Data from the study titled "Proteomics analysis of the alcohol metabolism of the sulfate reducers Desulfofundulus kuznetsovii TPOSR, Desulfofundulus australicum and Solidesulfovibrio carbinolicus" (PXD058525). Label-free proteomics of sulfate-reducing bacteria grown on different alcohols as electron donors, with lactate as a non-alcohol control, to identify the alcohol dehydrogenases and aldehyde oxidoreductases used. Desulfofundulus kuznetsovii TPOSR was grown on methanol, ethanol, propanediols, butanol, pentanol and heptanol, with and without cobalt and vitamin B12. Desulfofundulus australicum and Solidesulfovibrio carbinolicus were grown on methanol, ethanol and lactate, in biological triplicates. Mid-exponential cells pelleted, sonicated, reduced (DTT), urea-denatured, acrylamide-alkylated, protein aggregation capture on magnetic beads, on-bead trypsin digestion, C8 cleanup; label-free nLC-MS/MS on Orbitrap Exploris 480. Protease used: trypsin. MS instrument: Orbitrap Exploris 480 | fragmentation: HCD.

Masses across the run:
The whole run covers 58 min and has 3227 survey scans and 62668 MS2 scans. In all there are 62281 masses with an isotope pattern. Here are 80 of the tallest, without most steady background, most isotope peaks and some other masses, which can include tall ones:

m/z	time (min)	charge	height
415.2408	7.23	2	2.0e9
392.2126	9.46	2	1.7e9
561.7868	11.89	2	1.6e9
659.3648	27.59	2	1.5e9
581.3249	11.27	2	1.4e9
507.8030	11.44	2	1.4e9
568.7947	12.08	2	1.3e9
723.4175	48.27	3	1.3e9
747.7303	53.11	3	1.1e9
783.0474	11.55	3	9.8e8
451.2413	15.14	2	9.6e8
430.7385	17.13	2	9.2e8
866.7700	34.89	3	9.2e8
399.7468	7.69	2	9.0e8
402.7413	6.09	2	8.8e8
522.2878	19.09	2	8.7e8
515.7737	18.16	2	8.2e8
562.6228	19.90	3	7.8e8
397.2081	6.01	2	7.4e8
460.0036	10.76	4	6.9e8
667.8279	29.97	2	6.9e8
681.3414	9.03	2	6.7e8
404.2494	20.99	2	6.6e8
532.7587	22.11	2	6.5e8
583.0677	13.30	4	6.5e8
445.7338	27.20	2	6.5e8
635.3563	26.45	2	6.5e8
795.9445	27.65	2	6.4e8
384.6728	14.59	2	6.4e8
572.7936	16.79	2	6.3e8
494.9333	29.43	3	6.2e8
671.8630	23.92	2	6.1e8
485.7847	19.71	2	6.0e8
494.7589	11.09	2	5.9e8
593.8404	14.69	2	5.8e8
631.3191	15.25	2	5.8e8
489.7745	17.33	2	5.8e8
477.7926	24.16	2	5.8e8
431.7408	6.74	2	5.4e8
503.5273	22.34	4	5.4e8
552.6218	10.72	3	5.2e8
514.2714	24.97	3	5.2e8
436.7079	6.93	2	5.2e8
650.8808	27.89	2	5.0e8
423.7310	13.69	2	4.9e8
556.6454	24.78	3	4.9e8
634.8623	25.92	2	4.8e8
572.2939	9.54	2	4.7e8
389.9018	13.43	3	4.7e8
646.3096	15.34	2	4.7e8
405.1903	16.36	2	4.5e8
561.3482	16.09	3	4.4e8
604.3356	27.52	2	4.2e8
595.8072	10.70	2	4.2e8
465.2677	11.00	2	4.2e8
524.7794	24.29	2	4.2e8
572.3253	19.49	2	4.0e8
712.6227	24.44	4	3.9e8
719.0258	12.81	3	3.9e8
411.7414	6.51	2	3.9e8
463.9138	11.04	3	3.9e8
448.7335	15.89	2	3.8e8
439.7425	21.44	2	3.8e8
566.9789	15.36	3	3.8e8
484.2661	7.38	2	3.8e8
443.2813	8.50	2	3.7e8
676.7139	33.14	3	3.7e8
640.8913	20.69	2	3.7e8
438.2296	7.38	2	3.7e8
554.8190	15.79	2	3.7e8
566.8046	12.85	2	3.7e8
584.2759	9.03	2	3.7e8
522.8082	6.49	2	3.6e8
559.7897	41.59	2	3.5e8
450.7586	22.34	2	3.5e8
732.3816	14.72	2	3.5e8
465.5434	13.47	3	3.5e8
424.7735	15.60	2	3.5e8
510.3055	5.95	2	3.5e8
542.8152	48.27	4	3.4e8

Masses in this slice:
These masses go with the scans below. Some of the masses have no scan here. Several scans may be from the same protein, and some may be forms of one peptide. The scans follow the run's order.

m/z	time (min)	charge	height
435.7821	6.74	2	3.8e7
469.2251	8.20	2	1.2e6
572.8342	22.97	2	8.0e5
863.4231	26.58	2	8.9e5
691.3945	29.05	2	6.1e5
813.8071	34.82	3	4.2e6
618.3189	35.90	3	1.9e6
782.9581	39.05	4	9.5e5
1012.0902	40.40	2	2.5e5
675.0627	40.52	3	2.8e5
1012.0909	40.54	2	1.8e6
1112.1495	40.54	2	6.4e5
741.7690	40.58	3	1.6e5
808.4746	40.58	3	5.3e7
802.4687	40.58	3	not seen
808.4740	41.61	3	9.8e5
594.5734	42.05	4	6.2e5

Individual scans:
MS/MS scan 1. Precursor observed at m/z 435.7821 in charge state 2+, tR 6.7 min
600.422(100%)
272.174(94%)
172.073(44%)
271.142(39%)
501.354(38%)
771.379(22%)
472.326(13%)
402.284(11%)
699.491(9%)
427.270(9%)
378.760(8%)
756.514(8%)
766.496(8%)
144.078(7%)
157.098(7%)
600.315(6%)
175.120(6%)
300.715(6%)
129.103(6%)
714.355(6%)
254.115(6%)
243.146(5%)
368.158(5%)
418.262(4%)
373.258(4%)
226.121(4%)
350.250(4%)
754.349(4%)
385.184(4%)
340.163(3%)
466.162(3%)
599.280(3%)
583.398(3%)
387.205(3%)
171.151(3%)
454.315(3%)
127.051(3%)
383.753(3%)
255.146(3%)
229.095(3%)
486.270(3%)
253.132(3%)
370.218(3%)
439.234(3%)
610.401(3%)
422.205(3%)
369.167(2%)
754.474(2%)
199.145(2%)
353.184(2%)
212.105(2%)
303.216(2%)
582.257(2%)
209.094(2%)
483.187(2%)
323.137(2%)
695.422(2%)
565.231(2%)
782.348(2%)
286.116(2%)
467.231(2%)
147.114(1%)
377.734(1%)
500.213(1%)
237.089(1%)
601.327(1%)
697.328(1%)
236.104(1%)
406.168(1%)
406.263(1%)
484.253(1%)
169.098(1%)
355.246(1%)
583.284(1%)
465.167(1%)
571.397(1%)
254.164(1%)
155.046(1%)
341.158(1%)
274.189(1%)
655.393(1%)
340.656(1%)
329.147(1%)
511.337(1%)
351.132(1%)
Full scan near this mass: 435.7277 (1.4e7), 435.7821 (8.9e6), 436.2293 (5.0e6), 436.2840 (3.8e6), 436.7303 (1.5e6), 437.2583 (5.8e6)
Best hit: NGVVVVRK
Estimated probability: 99%
Alternative assignments: none found
Source protein: Large ribosomal subunit protein uL3 (rplC, A0A4P6HMJ8, Solidesulfovibrio carbinolicus)
Interpreted peaks:
m/z 129.103: y1-H2O
m/z 144.078: a2
m/z 147.114: y1
m/z 155.046: b2-NH3
m/z 171.151: internal VV-CO
m/z 172.073: b2
m/z 199.145: internal VV
m/z 243.146: a3
m/z 253.132: b3-H2O
m/z 254.115: b3-NH3
m/z 271.142: b3
m/z 300.715: y5 2+
m/z 303.216: y2
m/z 350.250: y6 2+
m/z 353.184: b4-NH3
m/z 355.246: internal VVR
m/z 378.760: y7 2+
m/z 402.284: y3
m/z 427.270: prec-NH3 2+
m/z 454.315: internal VVVR
m/z 501.354: y4
m/z 583.398: y5-NH3
m/z 600.422: y5
m/z 699.491: y6
m/z 756.514: y7
Likely also present: VGNNVDPR/2 at m/z 435.73, with b2 157.098, y1 175.120, y2 272.174, b4 385.184, b5 484.253, y4 486.270, b6 599.280, y5 600.315, y6 714.355, y7 771.379

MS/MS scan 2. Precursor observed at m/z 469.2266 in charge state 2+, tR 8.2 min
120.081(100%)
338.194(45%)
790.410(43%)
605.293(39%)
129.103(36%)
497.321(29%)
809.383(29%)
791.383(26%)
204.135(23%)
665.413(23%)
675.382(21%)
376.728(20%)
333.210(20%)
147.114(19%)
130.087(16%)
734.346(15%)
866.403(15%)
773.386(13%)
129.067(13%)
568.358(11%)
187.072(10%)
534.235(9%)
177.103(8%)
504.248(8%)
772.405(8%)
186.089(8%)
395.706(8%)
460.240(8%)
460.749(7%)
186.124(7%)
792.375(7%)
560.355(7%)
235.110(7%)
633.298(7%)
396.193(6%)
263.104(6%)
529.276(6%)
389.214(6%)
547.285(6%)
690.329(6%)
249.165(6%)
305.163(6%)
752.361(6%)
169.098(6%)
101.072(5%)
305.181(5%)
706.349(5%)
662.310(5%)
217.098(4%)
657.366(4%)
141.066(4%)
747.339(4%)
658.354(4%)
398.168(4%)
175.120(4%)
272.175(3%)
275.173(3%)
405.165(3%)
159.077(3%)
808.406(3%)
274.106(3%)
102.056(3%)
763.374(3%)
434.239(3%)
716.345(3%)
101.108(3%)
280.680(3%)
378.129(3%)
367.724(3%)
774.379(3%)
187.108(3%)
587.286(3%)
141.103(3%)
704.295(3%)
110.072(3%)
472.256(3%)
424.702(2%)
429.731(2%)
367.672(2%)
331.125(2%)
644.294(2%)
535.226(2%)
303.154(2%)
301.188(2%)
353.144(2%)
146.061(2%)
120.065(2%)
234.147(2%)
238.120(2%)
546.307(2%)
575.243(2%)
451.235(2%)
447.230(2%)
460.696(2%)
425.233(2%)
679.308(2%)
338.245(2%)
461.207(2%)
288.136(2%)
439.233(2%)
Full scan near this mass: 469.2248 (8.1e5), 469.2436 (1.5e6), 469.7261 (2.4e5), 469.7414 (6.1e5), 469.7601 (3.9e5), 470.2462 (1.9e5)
Best hit: AGGFTDNAGK
Estimated probability: 99%
Alternative assignments: none found
Source protein: Polysaccharide biosynthesis protein (C3Y92_18945, A0A4V0YRB3, Solidesulfovibrio carbinolicus)
Interpreted peaks:
m/z 101.072: a2
m/z 101.108: imm K
m/z 120.081: imm F
m/z 129.067: b2
m/z 129.103: y1-H2O
m/z 130.087: y1-NH3
m/z 147.114: y1
m/z 186.089: b3
m/z 186.124: y2-H2O
m/z 187.108: y2-NH3
m/z 204.135: y2
m/z 275.173: y3
m/z 331.125: internal TDN
m/z 389.214: y4
m/z 396.193: y8-H2O 2+
m/z 424.702: y9-H2O 2+
m/z 504.248: y5
m/z 587.286: y6-H2O
m/z 605.293: y6
m/z 734.346: y7-H2O
m/z 752.361: y7
m/z 809.383: y8
m/z 866.403: y9
Likely also present: FDDRVTGK/2 at m/z 469.24, with b2 263.104, y3 305.181, b3 378.129, b4 534.235, y5 560.355, y6 675.382, y7 790.410

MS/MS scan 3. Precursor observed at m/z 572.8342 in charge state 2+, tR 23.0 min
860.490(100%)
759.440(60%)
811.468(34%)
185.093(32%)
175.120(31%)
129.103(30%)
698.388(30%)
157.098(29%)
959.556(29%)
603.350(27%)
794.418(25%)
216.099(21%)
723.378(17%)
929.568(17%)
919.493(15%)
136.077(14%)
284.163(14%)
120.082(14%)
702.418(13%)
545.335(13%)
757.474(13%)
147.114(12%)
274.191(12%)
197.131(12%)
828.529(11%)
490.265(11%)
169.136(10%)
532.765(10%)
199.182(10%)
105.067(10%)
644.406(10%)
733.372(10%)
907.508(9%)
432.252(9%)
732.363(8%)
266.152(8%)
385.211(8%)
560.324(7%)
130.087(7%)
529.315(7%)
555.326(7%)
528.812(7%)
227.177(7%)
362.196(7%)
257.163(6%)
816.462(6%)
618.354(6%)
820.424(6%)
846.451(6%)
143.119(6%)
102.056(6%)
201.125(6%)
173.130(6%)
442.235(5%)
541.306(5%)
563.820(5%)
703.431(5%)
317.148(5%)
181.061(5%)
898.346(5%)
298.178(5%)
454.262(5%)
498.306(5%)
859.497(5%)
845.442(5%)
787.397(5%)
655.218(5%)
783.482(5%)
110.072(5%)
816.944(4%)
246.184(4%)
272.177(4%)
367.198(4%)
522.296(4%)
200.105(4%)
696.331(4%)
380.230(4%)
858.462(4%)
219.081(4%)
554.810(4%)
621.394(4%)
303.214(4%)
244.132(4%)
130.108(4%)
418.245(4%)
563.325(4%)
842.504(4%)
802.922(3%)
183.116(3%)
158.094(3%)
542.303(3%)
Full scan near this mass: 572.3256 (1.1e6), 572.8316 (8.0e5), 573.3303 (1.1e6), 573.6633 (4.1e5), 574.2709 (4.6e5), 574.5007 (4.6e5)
Best hit: SQTALVLGEVK
Estimated probability: 90%
Alternative assignments: none found
Source protein: Polysaccharide biosynthesis protein (C3Y92_18945, A0A4V0YRB3, Solidesulfovibrio carbinolicus)
Interpreted peaks:
m/z 102.056: imm E
m/z 129.103: y1-H2O
m/z 130.087: y1-NH3
m/z 130.108: y1-H2O iso1
m/z 147.114: y1
m/z 216.099: b2
m/z 246.184: y2
m/z 317.148: b3
m/z 432.252: y4
m/z 529.315: y10 2+
m/z 545.335: y5
m/z 644.406: y6
m/z 828.529: y8
m/z 929.568: y9
Likely also present: SPVTGVISEVR/2 at m/z 572.33, with y1 175.120, b2 185.093, y2 274.191, b3 284.163, b4 385.211, b5 442.235, y4 490.265, b6 541.306, y5 603.350, y6 702.418, y7 759.440, y8 860.490, y9 959.556

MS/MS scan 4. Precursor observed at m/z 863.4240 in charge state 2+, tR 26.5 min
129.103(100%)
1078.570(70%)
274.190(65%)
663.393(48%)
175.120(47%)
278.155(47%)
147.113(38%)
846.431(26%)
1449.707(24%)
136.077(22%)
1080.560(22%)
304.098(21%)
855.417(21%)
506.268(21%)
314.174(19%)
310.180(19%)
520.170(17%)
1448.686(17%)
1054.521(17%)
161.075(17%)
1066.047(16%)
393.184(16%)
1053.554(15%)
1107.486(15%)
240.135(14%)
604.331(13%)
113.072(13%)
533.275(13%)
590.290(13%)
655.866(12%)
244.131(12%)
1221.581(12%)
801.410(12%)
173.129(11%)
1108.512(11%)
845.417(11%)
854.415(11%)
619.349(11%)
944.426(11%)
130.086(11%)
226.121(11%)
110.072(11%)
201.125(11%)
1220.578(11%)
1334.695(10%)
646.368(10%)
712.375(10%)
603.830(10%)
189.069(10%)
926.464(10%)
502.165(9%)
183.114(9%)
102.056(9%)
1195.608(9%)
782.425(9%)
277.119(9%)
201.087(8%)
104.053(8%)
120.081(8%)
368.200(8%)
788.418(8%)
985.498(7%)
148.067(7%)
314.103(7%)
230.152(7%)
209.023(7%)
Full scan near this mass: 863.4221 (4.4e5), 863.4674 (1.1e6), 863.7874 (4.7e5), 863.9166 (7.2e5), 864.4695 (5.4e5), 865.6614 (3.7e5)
Best hit: GMDTDKPQAYILDMK
Estimated probability: 90%
Alternative assignments: none found
Source protein: Polysaccharide biosynthesis protein (C3Y92_18945, A0A4V0YRB3, Solidesulfovibrio carbinolicus)
Interpreted peaks:
m/z 104.053: imm M
m/z 129.103: y1-H2O
m/z 130.086: y1-NH3
m/z 136.077: imm Y
m/z 147.113: y1
m/z 161.075: a2
m/z 189.069: b2
m/z 278.155: y2
m/z 304.098: b3
m/z 393.184: y3
m/z 502.165: b5-H2O
m/z 506.268: y4
m/z 520.170: b5
m/z 603.830: y10 2+
m/z 604.331: y10 2+ iso1
m/z 619.349: y5
m/z 782.425: y6
m/z 854.415: prec-H2O 2+
m/z 944.426: b9
m/z 1078.570: y9
m/z 1107.486: b10
m/z 1220.578: b11
m/z 1221.581: b11 iso1
m/z 1448.686: b13

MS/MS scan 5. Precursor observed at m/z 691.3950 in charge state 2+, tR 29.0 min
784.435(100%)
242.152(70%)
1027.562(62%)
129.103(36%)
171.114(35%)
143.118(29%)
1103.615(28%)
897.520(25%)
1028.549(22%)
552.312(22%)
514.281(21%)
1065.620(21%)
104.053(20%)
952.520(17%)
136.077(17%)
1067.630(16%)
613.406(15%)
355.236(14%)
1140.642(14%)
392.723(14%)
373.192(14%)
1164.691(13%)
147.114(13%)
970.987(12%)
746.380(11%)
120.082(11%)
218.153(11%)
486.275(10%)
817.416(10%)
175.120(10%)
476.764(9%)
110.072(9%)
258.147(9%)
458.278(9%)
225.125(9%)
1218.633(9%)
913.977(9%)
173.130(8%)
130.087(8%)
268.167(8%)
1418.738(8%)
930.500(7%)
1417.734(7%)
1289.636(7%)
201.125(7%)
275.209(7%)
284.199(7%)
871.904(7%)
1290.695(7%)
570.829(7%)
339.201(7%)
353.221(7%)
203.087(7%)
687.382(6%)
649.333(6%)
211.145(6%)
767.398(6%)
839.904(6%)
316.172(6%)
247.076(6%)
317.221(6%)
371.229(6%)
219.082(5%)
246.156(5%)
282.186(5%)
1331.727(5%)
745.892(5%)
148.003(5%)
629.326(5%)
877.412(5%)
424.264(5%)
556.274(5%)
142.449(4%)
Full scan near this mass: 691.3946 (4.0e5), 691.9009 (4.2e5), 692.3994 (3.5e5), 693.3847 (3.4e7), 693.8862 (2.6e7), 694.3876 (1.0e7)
Best hit: IQLPLAGEVTAGGR
Estimated probability: 90%
Alternative assignments: none found
Source protein: Polysaccharide biosynthesis protein (C3Y92_18945, A0A4V0YRB3, Solidesulfovibrio carbinolicus)
Interpreted peaks:
m/z 175.120: y1
m/z 225.125: b2-NH3
m/z 242.152: b2
m/z 355.236: b3
m/z 514.281: y11 2+
m/z 570.829: y12 2+
m/z 746.380: y8
m/z 817.416: y9
m/z 930.500: y10
m/z 1027.562: y11
m/z 1140.642: y12

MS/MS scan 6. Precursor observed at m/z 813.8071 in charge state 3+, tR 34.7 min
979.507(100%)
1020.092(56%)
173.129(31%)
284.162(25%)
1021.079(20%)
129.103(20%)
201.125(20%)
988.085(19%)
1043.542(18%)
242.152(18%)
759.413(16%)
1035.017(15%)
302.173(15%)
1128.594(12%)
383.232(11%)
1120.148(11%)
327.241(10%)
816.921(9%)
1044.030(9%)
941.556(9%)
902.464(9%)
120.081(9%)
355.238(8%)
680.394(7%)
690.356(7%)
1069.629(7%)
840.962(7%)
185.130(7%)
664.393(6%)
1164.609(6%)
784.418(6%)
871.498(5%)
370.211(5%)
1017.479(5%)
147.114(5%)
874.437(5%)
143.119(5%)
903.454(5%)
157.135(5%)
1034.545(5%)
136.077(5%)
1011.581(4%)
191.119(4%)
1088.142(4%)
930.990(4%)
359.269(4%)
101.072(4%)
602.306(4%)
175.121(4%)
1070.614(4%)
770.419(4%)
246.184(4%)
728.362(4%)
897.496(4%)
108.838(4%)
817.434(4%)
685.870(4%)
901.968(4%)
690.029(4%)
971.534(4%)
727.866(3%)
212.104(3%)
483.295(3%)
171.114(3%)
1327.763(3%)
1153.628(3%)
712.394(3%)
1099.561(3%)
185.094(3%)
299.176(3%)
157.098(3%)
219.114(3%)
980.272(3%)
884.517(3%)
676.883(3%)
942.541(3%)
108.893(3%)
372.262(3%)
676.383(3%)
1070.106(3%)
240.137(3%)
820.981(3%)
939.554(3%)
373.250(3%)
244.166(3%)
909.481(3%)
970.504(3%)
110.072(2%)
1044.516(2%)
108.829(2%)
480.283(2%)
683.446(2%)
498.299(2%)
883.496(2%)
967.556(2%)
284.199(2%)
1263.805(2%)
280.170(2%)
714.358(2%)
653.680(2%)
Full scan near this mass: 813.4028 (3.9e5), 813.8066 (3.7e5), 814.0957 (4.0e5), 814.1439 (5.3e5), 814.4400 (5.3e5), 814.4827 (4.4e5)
Best hit: TVTVPSITVVDVRPEM[+15.9949]NLILVK
Estimated probability: 90%
Alternative assignments: none found
Source protein: Large ribosomal subunit protein uL3 (rplC, A0A4P6HMJ8, Solidesulfovibrio carbinolicus)
Interpreted peaks:
m/z 129.103: y1-H2O
m/z 147.114: y1
m/z 173.129: a2
m/z 201.125: b2
m/z 246.184: y2
m/z 284.162: b3-H2O
m/z 302.173: b3
m/z 359.269: y3
m/z 383.232: b4-H2O
m/z 480.283: b5-H2O
m/z 498.299: b5
m/z 664.393: y11 2+
m/z 680.394: b7-H2O
m/z 714.358: internal PEM[+15.9949]NLI
m/z 820.981: y14 2+
m/z 871.498: y15 2+
m/z 988.085: y18-CH4SO 2+
m/z 1011.581: y18-NH3 2+
m/z 1020.092: y18 2+
m/z 1069.629: y19 2+
m/z 1120.148: y20 2+
Likely also present: LAGLQPLDDFGTRDPQLSEIVR/3 at m/z 814.10, with y1 175.121, b2 185.130, b3 242.152, b4 355.238, b5 483.295, y8 941.556

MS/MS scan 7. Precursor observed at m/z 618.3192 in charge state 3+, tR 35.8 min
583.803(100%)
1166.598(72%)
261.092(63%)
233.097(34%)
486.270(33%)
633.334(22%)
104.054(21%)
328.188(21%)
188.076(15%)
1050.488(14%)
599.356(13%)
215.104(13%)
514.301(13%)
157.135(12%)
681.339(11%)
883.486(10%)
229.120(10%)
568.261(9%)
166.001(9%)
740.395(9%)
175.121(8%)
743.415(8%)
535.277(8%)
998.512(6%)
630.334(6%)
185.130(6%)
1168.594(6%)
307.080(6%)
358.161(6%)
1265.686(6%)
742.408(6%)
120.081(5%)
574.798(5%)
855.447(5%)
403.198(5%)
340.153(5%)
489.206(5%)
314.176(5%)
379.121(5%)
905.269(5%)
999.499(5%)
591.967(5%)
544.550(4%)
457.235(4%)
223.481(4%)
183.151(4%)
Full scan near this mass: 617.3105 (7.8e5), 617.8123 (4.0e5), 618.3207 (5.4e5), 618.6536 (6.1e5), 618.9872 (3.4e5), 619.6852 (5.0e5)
Best hit: MEIDVVPADFHLPVDR
Estimated probability: 99%
Alternative assignments: none found
Source protein: Uncharacterized protein (C3Y92_11400, A0A4V0YQX2, Solidesulfovibrio carbinolicus)
Interpreted peaks:
m/z 104.054: imm M
m/z 120.081: imm F
m/z 175.121: y1
m/z 215.104: internal DV
m/z 229.120: internal ID
m/z 233.097: a2
m/z 261.092: b2
m/z 314.176: internal DVV
m/z 328.188: internal IDV
m/z 340.153: internal EID-H2O
m/z 358.161: internal EID
m/z 457.235: internal EIDV
m/z 486.270: y4
m/z 489.206: b4
m/z 535.277: y9 2+
m/z 574.798: y10-H2O 2+
m/z 583.803: y10 2+
m/z 599.356: y5
m/z 633.334: y11 2+
m/z 681.339: internal PADFHL
m/z 740.395: y13 2+
m/z 855.447: b8
m/z 883.486: y7
m/z 998.512: y8
m/z 1166.598: y10
m/z 1265.686: y11

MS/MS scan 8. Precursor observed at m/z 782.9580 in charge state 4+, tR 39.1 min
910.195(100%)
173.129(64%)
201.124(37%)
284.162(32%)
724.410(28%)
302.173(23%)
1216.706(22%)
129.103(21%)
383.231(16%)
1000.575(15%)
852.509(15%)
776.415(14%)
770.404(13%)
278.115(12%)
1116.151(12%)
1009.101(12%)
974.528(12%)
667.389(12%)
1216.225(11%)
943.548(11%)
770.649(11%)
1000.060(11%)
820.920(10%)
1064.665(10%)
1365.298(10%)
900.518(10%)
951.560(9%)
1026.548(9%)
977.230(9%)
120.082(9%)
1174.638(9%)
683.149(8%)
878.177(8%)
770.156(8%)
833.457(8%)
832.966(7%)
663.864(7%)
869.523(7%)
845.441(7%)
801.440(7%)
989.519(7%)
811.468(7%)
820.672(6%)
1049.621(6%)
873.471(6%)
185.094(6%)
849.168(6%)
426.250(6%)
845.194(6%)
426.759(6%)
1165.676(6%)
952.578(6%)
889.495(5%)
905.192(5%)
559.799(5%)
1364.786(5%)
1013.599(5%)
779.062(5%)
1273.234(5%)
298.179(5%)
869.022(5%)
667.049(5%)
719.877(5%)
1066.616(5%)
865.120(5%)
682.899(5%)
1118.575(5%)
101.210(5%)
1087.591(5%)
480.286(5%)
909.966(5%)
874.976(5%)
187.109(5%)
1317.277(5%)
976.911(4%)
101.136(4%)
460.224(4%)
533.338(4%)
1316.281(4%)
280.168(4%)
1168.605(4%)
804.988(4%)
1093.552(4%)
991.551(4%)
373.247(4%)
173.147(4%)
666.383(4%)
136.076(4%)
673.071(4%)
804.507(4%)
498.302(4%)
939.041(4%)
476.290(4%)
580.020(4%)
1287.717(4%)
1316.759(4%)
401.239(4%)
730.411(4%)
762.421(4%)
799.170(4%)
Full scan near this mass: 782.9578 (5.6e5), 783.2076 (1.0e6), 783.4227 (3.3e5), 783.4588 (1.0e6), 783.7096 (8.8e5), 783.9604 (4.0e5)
Compared with scan 6, this peptide measures about 689.40 Da heavier. The peaks in common include that scan's b2, b3 and b5. Moved by the same mass, divided by the ion's charge: that scan's y11 2+ to 1009.101 (y18 2+ here), y14 2+ to 1165.676 (y21 2+ here), y15 2+ to 1216.225 (y22 2+ here), y18 2+ to 1364.786 (y25 2+ here).
Best hit: TVTVPSITVVDVRPEMNLILVKGQIPGPR
Estimated probability: 99%
Alternative assignments: none found
Source protein: Large ribosomal subunit protein uL3 (rplC, A0A4P6HMJ8, Solidesulfovibrio carbinolicus)
Interpreted peaks:
m/z 173.129: a2
m/z 185.094: internal PS
m/z 201.124: b2
m/z 280.168: internal TVP-H2O
m/z 284.162: b3-H2O
m/z 298.179: internal TVP
m/z 302.173: b3
m/z 373.247: a4
m/z 383.231: b4-H2O
m/z 401.239: b4
m/z 426.250: y4
m/z 426.759: y8 2+
m/z 476.290: y9 2+
m/z 480.286: b5-H2O
m/z 498.302: b5
m/z 667.389: y6
m/z 673.071: y18 3+
m/z 724.410: y7
m/z 832.966: y15 2+
m/z 852.509: y8
m/z 910.195: y25 3+
m/z 951.560: y9
m/z 976.911: y27 3+
m/z 1000.575: y18-NH3 2+
m/z 1009.101: y18 2+
m/z 1064.665: y10
m/z 1066.616: y19 2+
m/z 1116.151: y20 2+
m/z 1165.676: y21 2+
m/z 1216.225: y22 2+
m/z 1316.281: y24 2+
m/z 1364.786: y25 2+
m/z 1365.298: y25 2+ iso1
Likely also present: YNLSLTGDDVVALGK/2 at m/z 782.92, with b2 278.115, y9 873.471, y10 974.528, y12 1174.638, y13 1287.717

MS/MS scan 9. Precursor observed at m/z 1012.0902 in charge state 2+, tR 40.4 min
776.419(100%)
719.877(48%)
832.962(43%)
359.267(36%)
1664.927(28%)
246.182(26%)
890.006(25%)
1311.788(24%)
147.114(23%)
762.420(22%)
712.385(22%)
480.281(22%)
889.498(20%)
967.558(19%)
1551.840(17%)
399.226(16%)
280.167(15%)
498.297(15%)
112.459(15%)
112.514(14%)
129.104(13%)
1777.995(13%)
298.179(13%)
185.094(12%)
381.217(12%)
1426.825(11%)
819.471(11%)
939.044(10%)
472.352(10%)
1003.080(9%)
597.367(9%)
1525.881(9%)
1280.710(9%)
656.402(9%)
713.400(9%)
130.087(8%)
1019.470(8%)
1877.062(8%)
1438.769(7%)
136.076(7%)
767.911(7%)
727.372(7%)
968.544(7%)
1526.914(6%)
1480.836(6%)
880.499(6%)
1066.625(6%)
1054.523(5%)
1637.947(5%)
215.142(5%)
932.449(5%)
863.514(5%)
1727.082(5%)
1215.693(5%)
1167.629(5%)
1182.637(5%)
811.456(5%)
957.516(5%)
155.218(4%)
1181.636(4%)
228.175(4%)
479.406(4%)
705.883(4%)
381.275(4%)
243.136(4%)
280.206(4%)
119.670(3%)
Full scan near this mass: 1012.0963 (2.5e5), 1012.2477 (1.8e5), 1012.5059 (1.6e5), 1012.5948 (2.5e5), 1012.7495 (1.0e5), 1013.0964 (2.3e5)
Against scan 6, the neutral mass is about 416.23 Da lighter. The peaks in common include scan 6's y1, y2 and y3.
Best hit: PSITVVDVRPEMNLILVK
Estimated probability: 99%
Alternative assignments: none found
Source protein: Large ribosomal subunit protein uL3 (rplC, A0A4P6HMJ8, Solidesulfovibrio carbinolicus)
Interpreted peaks:
m/z 129.104: y1-H2O
m/z 130.087: y1-NH3
m/z 147.114: y1
m/z 185.094: b2
m/z 215.142: internal IT
m/z 246.182: y2
m/z 280.167: b3-H2O
m/z 298.179: b3
m/z 359.267: y3
m/z 381.217: b4-H2O
m/z 399.226: b4
m/z 472.352: y4
m/z 480.281: b5-H2O
m/z 498.297: b5
m/z 597.367: b6
m/z 656.402: y11 2+
m/z 712.385: b7
m/z 719.877: b13 2+
m/z 767.911: b14-NH3 2+
m/z 776.419: b14 2+
m/z 811.456: b8
m/z 832.962: b15 2+
m/z 863.514: y15 2+
m/z 880.499: b16-H2O 2+
m/z 889.498: b16 2+
m/z 890.006: b16 2+ iso1
m/z 939.044: b17 2+
m/z 967.558: b9
m/z 1003.080: prec-H2O 2+
m/z 1311.788: y11
m/z 1426.825: y12
m/z 1438.769: b13
m/z 1525.881: y13
m/z 1551.840: b14
m/z 1664.927: b15
m/z 1777.995: b16
m/z 1877.062: b17

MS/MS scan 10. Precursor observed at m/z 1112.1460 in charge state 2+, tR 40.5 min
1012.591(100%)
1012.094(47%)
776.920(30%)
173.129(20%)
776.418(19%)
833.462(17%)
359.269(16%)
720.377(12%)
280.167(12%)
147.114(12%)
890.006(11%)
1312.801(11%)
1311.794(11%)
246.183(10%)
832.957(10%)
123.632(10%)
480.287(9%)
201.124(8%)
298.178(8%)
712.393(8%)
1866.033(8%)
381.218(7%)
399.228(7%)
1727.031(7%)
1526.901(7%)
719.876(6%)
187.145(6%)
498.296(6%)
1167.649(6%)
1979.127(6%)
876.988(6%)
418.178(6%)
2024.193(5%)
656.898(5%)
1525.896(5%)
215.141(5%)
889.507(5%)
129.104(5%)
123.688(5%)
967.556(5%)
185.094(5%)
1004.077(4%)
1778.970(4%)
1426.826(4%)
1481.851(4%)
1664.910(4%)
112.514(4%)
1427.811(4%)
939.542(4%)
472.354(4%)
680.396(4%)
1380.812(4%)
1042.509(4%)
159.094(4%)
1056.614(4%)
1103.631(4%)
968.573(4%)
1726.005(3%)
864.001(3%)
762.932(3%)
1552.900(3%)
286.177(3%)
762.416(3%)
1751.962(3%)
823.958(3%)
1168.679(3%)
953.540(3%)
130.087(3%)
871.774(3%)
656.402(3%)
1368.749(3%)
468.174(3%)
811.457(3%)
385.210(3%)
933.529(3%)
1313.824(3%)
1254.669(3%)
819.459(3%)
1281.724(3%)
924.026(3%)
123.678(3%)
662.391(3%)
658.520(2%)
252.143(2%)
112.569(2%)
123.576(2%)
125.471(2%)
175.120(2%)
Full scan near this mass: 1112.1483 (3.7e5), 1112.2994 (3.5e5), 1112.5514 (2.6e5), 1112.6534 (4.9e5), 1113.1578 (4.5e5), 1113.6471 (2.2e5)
Relative to scan 9, the neutral mass is about 200.11 Da heavier. The peaks in common include scan 9's y1, y2, y3, y4, y11, y11 2+, y12 and y13. Shifted by that mass: scan 9's b2 to 385.210 (b4 here), b3 to 498.296 (b5 here), b14 to 1751.962 (b16 here).
Best hit: TVPSITVVDVRPEMNLILVK
Estimated probability: 98%
Alternative assignments: none found
Source protein: Large ribosomal subunit protein uL3 (rplC, A0A4P6HMJ8, Solidesulfovibrio carbinolicus)
Interpreted peaks:
m/z 129.104: y1-H2O
m/z 130.087: y1-NH3
m/z 147.114: y1
m/z 173.129: a2
m/z 201.124: b2
m/z 246.183: y2
m/z 280.167: b3-H2O
m/z 298.178: b3
m/z 359.269: y3
m/z 385.210: b4
m/z 399.228: internal PSIT
m/z 472.354: y4
m/z 480.287: b5-H2O
m/z 498.296: b5
m/z 656.402: y11 2+
m/z 680.396: b7-H2O
m/z 924.026: b17-H2O 2+
m/z 1012.094: y18 2+
m/z 1012.591: y18 2+ iso1
m/z 1056.614: y9
m/z 1103.631: prec-NH3 2+
m/z 1311.794: y11
m/z 1312.801: y11 iso1
m/z 1426.826: y12
m/z 1525.896: y13
m/z 1526.901: y13 iso1
m/z 1726.005: y15
m/z 1751.962: b16

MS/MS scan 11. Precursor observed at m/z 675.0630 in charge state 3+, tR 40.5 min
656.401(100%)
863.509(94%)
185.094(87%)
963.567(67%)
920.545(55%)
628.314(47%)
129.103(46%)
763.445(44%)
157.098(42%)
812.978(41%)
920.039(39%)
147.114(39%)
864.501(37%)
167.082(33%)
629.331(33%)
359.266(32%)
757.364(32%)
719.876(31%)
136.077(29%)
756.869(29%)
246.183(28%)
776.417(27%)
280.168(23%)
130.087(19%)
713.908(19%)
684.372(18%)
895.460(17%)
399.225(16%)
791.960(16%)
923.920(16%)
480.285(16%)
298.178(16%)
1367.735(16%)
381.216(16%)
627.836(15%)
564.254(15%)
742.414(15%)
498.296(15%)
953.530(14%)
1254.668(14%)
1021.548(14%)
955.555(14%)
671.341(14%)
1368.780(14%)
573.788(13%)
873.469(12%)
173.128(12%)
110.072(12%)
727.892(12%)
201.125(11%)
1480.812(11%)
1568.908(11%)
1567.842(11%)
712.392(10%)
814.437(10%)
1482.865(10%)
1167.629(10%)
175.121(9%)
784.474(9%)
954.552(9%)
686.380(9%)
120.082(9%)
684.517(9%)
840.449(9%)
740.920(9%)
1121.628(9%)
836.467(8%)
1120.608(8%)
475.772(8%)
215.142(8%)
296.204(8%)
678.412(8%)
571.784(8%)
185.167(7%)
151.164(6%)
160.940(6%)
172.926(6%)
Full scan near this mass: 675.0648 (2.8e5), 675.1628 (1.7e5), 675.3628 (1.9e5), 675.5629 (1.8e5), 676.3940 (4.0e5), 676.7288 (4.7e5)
The same neutral mass as scan 9, in a different charge state and at about the same time. Recurring here: scan 9's b7, b13 2+, b14 2+, y1, y2, y3, y11 2+ and y15 2+.
Best hit: PSITVVDVRPEMNLILVK
Estimated probability: 99%
Alternative assignments: none found
Source protein: Large ribosomal subunit protein uL3 (rplC, A0A4P6HMJ8, Solidesulfovibrio carbinolicus)
Interpreted peaks:
m/z 129.103: y1-H2O
m/z 130.087: y1-NH3
m/z 147.114: y1
m/z 157.098: a2
m/z 167.082: b2-H2O
m/z 173.128: internal SI-CO
m/z 185.094: b2
m/z 201.125: internal SI
m/z 215.142: internal IT
m/z 246.183: y2
m/z 280.168: b3-H2O
m/z 298.178: b3
m/z 359.266: y3
m/z 381.216: b4-H2O
m/z 399.225: b4
m/z 475.772: b9-NH3 2+
m/z 480.285: y8 2+
m/z 498.296: b5
m/z 656.401: y11 2+
m/z 712.392: b7
m/z 713.908: y12 2+
m/z 719.876: b13 2+
m/z 763.445: y13 2+
m/z 776.417: b14 2+
m/z 812.978: y14 2+
m/z 863.509: y15 2+
m/z 920.039: y16 2+
m/z 920.545: y16 2+ iso1
m/z 954.552: y17-H2O 2+
m/z 963.567: y17 2+

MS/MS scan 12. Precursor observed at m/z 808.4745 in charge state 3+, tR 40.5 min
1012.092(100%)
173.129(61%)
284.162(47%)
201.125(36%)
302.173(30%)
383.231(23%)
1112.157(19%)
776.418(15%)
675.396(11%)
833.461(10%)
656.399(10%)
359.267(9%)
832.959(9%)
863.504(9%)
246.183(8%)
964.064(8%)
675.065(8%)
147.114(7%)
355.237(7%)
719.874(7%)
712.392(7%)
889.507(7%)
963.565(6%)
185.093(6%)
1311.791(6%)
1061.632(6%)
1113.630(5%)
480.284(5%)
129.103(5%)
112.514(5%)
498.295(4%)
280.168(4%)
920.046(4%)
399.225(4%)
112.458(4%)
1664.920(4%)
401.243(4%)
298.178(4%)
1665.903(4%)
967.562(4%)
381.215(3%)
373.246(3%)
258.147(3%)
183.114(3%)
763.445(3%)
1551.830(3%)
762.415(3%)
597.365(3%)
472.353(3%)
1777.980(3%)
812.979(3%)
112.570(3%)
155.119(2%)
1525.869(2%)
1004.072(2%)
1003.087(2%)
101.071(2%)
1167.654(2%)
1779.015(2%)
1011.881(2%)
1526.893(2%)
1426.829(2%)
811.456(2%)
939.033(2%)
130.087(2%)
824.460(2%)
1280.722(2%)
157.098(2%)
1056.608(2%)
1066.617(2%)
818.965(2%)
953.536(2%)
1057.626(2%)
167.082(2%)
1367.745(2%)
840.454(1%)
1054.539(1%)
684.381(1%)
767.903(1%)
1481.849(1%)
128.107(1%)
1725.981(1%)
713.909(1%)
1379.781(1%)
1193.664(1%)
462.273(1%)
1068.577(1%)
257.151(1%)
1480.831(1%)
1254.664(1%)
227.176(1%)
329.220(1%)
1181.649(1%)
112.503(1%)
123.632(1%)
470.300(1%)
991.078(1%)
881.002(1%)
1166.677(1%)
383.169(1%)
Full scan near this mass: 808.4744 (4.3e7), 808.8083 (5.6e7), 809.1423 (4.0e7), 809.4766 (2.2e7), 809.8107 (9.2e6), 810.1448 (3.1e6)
Against scan 6, the neutral mass is about 16.00 Da lighter. Recurring here: scan 6's b2, b3, b5, y1, y2 and y3. Moved by the same mass, divided by the ion's charge: that scan's y11 2+ to 656.399, y14 2+ to 812.979, y15 2+ to 863.504, y18 2+ to 1012.092, y19 2+ to 1061.632.
Best hit: TVTVPSITVVDVRPEMNLILVK
Estimated probability: 99%
Alternative assignments: none found
Source protein: Large ribosomal subunit protein uL3 (rplC, A0A4P6HMJ8, Solidesulfovibrio carbinolicus)
Interpreted peaks:
m/z 129.103: y1-H2O
m/z 130.087: y1-NH3
m/z 147.114: y1
m/z 157.098: internal PS-CO
m/z 167.082: internal PS-H2O
m/z 173.129: a2
m/z 183.114: b2-H2O
m/z 185.093: internal PS
m/z 201.125: b2
m/z 227.176: internal LI
m/z 246.183: y2
m/z 280.168: internal TVP-H2O
m/z 284.162: b3-H2O
m/z 298.178: internal TVP
m/z 302.173: b3
m/z 359.267: y3
m/z 373.246: a4
m/z 383.231: b4-H2O
m/z 399.225: internal PSIT
m/z 401.243: b4
m/z 470.300: a5
m/z 472.353: y4
m/z 480.284: y8 2+
m/z 498.295: b5
m/z 597.365: internal PSITVV
m/z 656.399: y11 2+
m/z 675.396: b13-H2O 2+
m/z 713.909: y12 2+
m/z 763.445: y13 2+
m/z 812.979: y14 2+
m/z 863.504: y15 2+
m/z 920.046: y16 2+
m/z 963.565: y17 2+
m/z 964.064: y17 2+ iso1
m/z 1003.087: y18-H2O 2+
m/z 1012.092: y18 2+
m/z 1056.608: y9
m/z 1061.632: y19 2+
m/z 1112.157: y20 2+
m/z 1311.791: y11
m/z 1426.829: y12
m/z 1525.869: y13

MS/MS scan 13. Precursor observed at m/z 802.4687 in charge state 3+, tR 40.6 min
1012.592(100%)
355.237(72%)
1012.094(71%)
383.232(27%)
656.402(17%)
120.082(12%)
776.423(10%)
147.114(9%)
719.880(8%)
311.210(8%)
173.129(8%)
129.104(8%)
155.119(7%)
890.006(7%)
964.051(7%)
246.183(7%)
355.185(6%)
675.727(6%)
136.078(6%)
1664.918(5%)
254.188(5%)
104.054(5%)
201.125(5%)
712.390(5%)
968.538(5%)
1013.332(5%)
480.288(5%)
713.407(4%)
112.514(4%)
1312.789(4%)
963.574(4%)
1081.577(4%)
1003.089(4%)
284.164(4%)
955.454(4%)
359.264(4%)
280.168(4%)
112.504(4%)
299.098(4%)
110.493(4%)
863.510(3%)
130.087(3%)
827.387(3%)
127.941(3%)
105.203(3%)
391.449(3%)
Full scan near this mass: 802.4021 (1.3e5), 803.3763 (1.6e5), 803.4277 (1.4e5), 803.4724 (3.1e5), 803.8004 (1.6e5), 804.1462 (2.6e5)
Best hit: TVT[-18.0106]VPSITVVDVRPEMNLILVK
Estimated probability: 40%
Alternative assignments: anything else (prob. 60%)
Source protein: Large ribosomal subunit protein uL3 (rplC, A0A4P6HMJ8, Solidesulfovibrio carbinolicus), if the peptide is right
Interpreted peaks:
m/z 104.054: imm M
m/z 129.104: y1-H2O
m/z 130.087: y1-NH3
m/z 147.114: y1
m/z 173.129: a2
m/z 201.125: b2
m/z 246.183: y2
m/z 280.168: internal T[-18.0106]VP
m/z 284.164: b3
m/z 355.237: a4
m/z 359.264: y3
m/z 383.232: b4
m/z 480.288: b5
m/z 656.402: y11 2+
m/z 863.510: y15 2+
m/z 963.574: y17 2+
m/z 1003.089: y18-H2O 2+
m/z 1012.094: y18 2+
m/z 1012.592: y18 2+ iso1

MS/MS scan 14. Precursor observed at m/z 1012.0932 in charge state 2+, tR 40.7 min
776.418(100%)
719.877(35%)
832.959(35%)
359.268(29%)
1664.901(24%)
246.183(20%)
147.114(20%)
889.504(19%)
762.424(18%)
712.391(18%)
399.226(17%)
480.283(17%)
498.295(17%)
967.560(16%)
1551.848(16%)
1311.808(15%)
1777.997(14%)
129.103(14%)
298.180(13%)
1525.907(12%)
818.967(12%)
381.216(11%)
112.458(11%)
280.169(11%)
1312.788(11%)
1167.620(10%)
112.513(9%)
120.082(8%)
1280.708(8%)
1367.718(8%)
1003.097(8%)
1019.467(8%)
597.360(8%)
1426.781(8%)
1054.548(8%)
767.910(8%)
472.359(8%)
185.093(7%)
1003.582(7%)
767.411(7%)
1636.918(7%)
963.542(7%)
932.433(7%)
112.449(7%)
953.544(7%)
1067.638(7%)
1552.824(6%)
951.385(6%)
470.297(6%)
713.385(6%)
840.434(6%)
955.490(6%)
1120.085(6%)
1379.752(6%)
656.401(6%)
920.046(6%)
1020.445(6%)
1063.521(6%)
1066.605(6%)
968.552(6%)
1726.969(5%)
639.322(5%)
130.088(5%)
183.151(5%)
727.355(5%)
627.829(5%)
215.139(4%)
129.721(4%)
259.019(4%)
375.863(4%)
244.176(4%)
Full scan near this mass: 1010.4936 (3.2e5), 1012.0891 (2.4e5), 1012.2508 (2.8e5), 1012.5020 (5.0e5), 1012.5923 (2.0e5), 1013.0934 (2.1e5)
Same neutral mass as scan 11, in a different charge state and at about the same time. The peaks in common include scan 11's b7, b13 2+, b14 2+, y1, y2, y3, y11 2+ and y16 2+.
Best hit: PSITVVDVRPEMNLILVK
Estimated probability: 99%
Alternative assignments: none found
Source protein: Large ribosomal subunit protein uL3 (rplC, A0A4P6HMJ8, Solidesulfovibrio carbinolicus)
Interpreted peaks:
m/z 129.103: y1-H2O
m/z 130.088: y1-NH3
m/z 147.114: y1
m/z 185.093: b2
m/z 215.139: internal IT
m/z 246.183: y2
m/z 280.169: b3-H2O
m/z 298.180: b3
m/z 359.268: y3
m/z 381.216: b4-H2O
m/z 399.226: b4
m/z 470.297: a5
m/z 472.359: y4
m/z 480.283: b5-H2O
m/z 498.295: b5
m/z 597.360: b6
m/z 656.401: y11 2+
m/z 712.391: b7
m/z 719.877: b13 2+
m/z 767.411: b14-H2O 2+
m/z 767.910: b14-NH3 2+
m/z 776.418: b14 2+
m/z 832.959: b15 2+
m/z 889.504: b16 2+
m/z 920.046: y16 2+
m/z 967.560: b9
m/z 1003.097: prec-H2O 2+
m/z 1003.582: prec-NH3 2+
m/z 1311.808: y11
m/z 1525.907: y13
m/z 1551.848: b14
m/z 1636.918: a15
m/z 1664.901: b15
m/z 1777.997: b16

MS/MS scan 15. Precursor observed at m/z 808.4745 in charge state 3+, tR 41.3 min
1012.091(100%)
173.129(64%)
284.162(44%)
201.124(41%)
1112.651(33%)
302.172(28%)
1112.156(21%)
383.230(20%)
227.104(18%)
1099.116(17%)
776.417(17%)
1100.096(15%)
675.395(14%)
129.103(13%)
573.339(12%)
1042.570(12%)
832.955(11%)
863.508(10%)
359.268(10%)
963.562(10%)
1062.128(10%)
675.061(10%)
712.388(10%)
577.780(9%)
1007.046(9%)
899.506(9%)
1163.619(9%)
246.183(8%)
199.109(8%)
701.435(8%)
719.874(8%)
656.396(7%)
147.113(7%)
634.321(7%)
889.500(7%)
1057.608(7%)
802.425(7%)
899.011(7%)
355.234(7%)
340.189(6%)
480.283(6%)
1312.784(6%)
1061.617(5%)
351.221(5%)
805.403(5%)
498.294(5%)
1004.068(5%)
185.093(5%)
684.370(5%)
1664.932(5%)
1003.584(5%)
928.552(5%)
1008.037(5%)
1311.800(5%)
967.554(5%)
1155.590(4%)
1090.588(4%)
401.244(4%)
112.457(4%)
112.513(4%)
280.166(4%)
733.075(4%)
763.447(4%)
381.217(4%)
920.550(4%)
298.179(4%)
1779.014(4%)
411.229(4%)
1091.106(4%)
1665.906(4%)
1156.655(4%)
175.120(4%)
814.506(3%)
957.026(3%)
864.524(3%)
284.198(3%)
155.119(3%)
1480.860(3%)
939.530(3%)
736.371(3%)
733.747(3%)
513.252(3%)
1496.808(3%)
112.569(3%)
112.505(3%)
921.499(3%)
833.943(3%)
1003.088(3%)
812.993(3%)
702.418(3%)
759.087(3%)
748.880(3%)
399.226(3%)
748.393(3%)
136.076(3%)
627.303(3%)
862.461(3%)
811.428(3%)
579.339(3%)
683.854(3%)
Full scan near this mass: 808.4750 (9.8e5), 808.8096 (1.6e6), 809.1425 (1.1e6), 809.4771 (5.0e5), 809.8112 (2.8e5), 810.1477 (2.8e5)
Same precursor as scan 12. Shared peaks include that scan's y11 2+, y13 2+, y14 2+, y15 2+, y17 2+, y18 2+, y19 2+ and y20 2+.
Best hit: TVTVPSITVVDVRPEMNLILVK
Estimated probability: 99%
Alternative assignments: none found
Source protein: Large ribosomal subunit protein uL3 (rplC, A0A4P6HMJ8, Solidesulfovibrio carbinolicus)
Interpreted peaks:
m/z 129.103: y1-H2O
m/z 147.113: y1
m/z 173.129: a2
m/z 185.093: internal PS
m/z 199.109: internal PE-CO
m/z 201.124: b2
m/z 227.104: internal PE
m/z 246.183: y2
m/z 280.166: internal TVP-H2O
m/z 284.162: b3-H2O
m/z 298.179: internal TVP
m/z 302.172: b3
m/z 359.268: y3
m/z 383.230: b4-H2O
m/z 399.226: internal PSIT
m/z 401.244: b4
m/z 480.283: y8 2+
m/z 498.294: b5
m/z 656.396: y11 2+
m/z 675.395: b13-H2O 2+
m/z 763.447: y13 2+
m/z 812.993: y14 2+
m/z 863.508: y15 2+
m/z 963.562: y17 2+
m/z 1003.088: y18-H2O 2+
m/z 1003.584: y18-NH3 2+
m/z 1012.091: y18 2+
m/z 1061.617: y19 2+
m/z 1062.128: y19 2+ iso1
m/z 1112.156: y20 2+
m/z 1112.651: y20 2+ iso1
m/z 1311.800: y11

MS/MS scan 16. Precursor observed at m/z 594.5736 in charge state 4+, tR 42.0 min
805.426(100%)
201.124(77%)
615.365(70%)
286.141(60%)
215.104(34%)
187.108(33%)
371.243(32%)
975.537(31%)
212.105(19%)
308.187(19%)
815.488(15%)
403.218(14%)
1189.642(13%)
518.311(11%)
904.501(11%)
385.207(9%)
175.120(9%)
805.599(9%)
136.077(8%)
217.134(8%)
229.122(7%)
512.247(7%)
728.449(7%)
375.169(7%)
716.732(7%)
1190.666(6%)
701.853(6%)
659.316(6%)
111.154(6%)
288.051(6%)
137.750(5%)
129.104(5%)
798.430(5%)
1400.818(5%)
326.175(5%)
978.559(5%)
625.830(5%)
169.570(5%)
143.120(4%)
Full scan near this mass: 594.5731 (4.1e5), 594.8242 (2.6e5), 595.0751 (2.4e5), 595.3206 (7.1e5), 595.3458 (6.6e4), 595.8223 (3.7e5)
Best hit: DIGFIHFDKIPNYSLPFPVR
Estimated probability: 99%
Alternative assignments: none found
Source protein: Uncharacterized protein (C3Y92_11400, A0A4V0YQX2, Solidesulfovibrio carbinolicus)
Interpreted peaks:
m/z 136.077: imm Y
m/z 175.120: y1
m/z 201.124: a2
m/z 212.105: internal PN
m/z 229.122: b2
m/z 286.141: b3
m/z 308.187: y5 2+
m/z 371.243: y3
m/z 375.169: internal PNY
m/z 518.311: y4
m/z 615.365: y5
m/z 728.449: y6
m/z 815.488: y7
m/z 1189.642: y10

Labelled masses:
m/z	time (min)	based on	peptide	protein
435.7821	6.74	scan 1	NGVVVVRK	rplC
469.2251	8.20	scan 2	AGGFTDNAGK	Polysaccharide biosynthesis protein (A0A4V0YRB3)
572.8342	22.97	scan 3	SQTALVLGEVK	Polysaccharide biosynthesis protein (A0A4V0YRB3)
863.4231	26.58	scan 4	GMDTDKPQAYILDMK	Polysaccharide biosynthesis protein (A0A4V0YRB3)
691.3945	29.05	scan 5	IQLPLAGEVTAGGR	Polysaccharide biosynthesis protein (A0A4V0YRB3)
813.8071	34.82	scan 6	TVTVPSITVVDVRPEM[+15.9949]NLILVK	rplC
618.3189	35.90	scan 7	MEIDVVPADFHLPVDR	Uncharacterized protein (A0A4V0YQX2)
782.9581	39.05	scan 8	TVTVPSITVVDVRPEMNLILVKGQIPGPR	rplC
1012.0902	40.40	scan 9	PSITVVDVRPEMNLILVK	rplC
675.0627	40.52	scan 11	PSITVVDVRPEMNLILVK	rplC
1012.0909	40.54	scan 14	PSITVVDVRPEMNLILVK	rplC
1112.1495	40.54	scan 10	TVPSITVVDVRPEMNLILVK	rplC
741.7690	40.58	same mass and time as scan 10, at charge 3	TVPSITVVDVRPEMNLILVK	rplC
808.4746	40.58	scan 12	TVTVPSITVVDVRPEMNLILVK	rplC
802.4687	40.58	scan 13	TVT[-18.0106]VPSITVVDVRPEMNLILVK (only a guess)	rplC, if the peptide is right
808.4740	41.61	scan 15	TVTVPSITVVDVRPEMNLILVK	rplC
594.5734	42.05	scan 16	DIGFIHFDKIPNYSLPFPVR	Uncharacterized protein (A0A4V0YQX2)

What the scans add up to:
- Scans 1, 6, 8, 9, 10, 11, 12, 14 and 15: 5 peptides of Large ribosomal subunit protein uL3 (rplC, A0A4P6HMJ8, Solidesulfovibrio carbinolicus). These scans cover residues 172-208 of its 210 residues. Scan 13 may belong here too.
- Scans 2, 3, 4 and 5: 4 peptides of Polysaccharide biosynthesis protein (C3Y92_18945, A0A4V0YRB3, Solidesulfovibrio carbinolicus). These scans cover residues 83-96, 127-137, 157-166 and 174-188 of its 288 residues.
- Scans 7 and 16: 2 peptides of Uncharacterized protein (C3Y92_11400, A0A4V0YQX2, Solidesulfovibrio carbinolicus). These scans cover residues 1-16 and 126-145 of its 161 residues.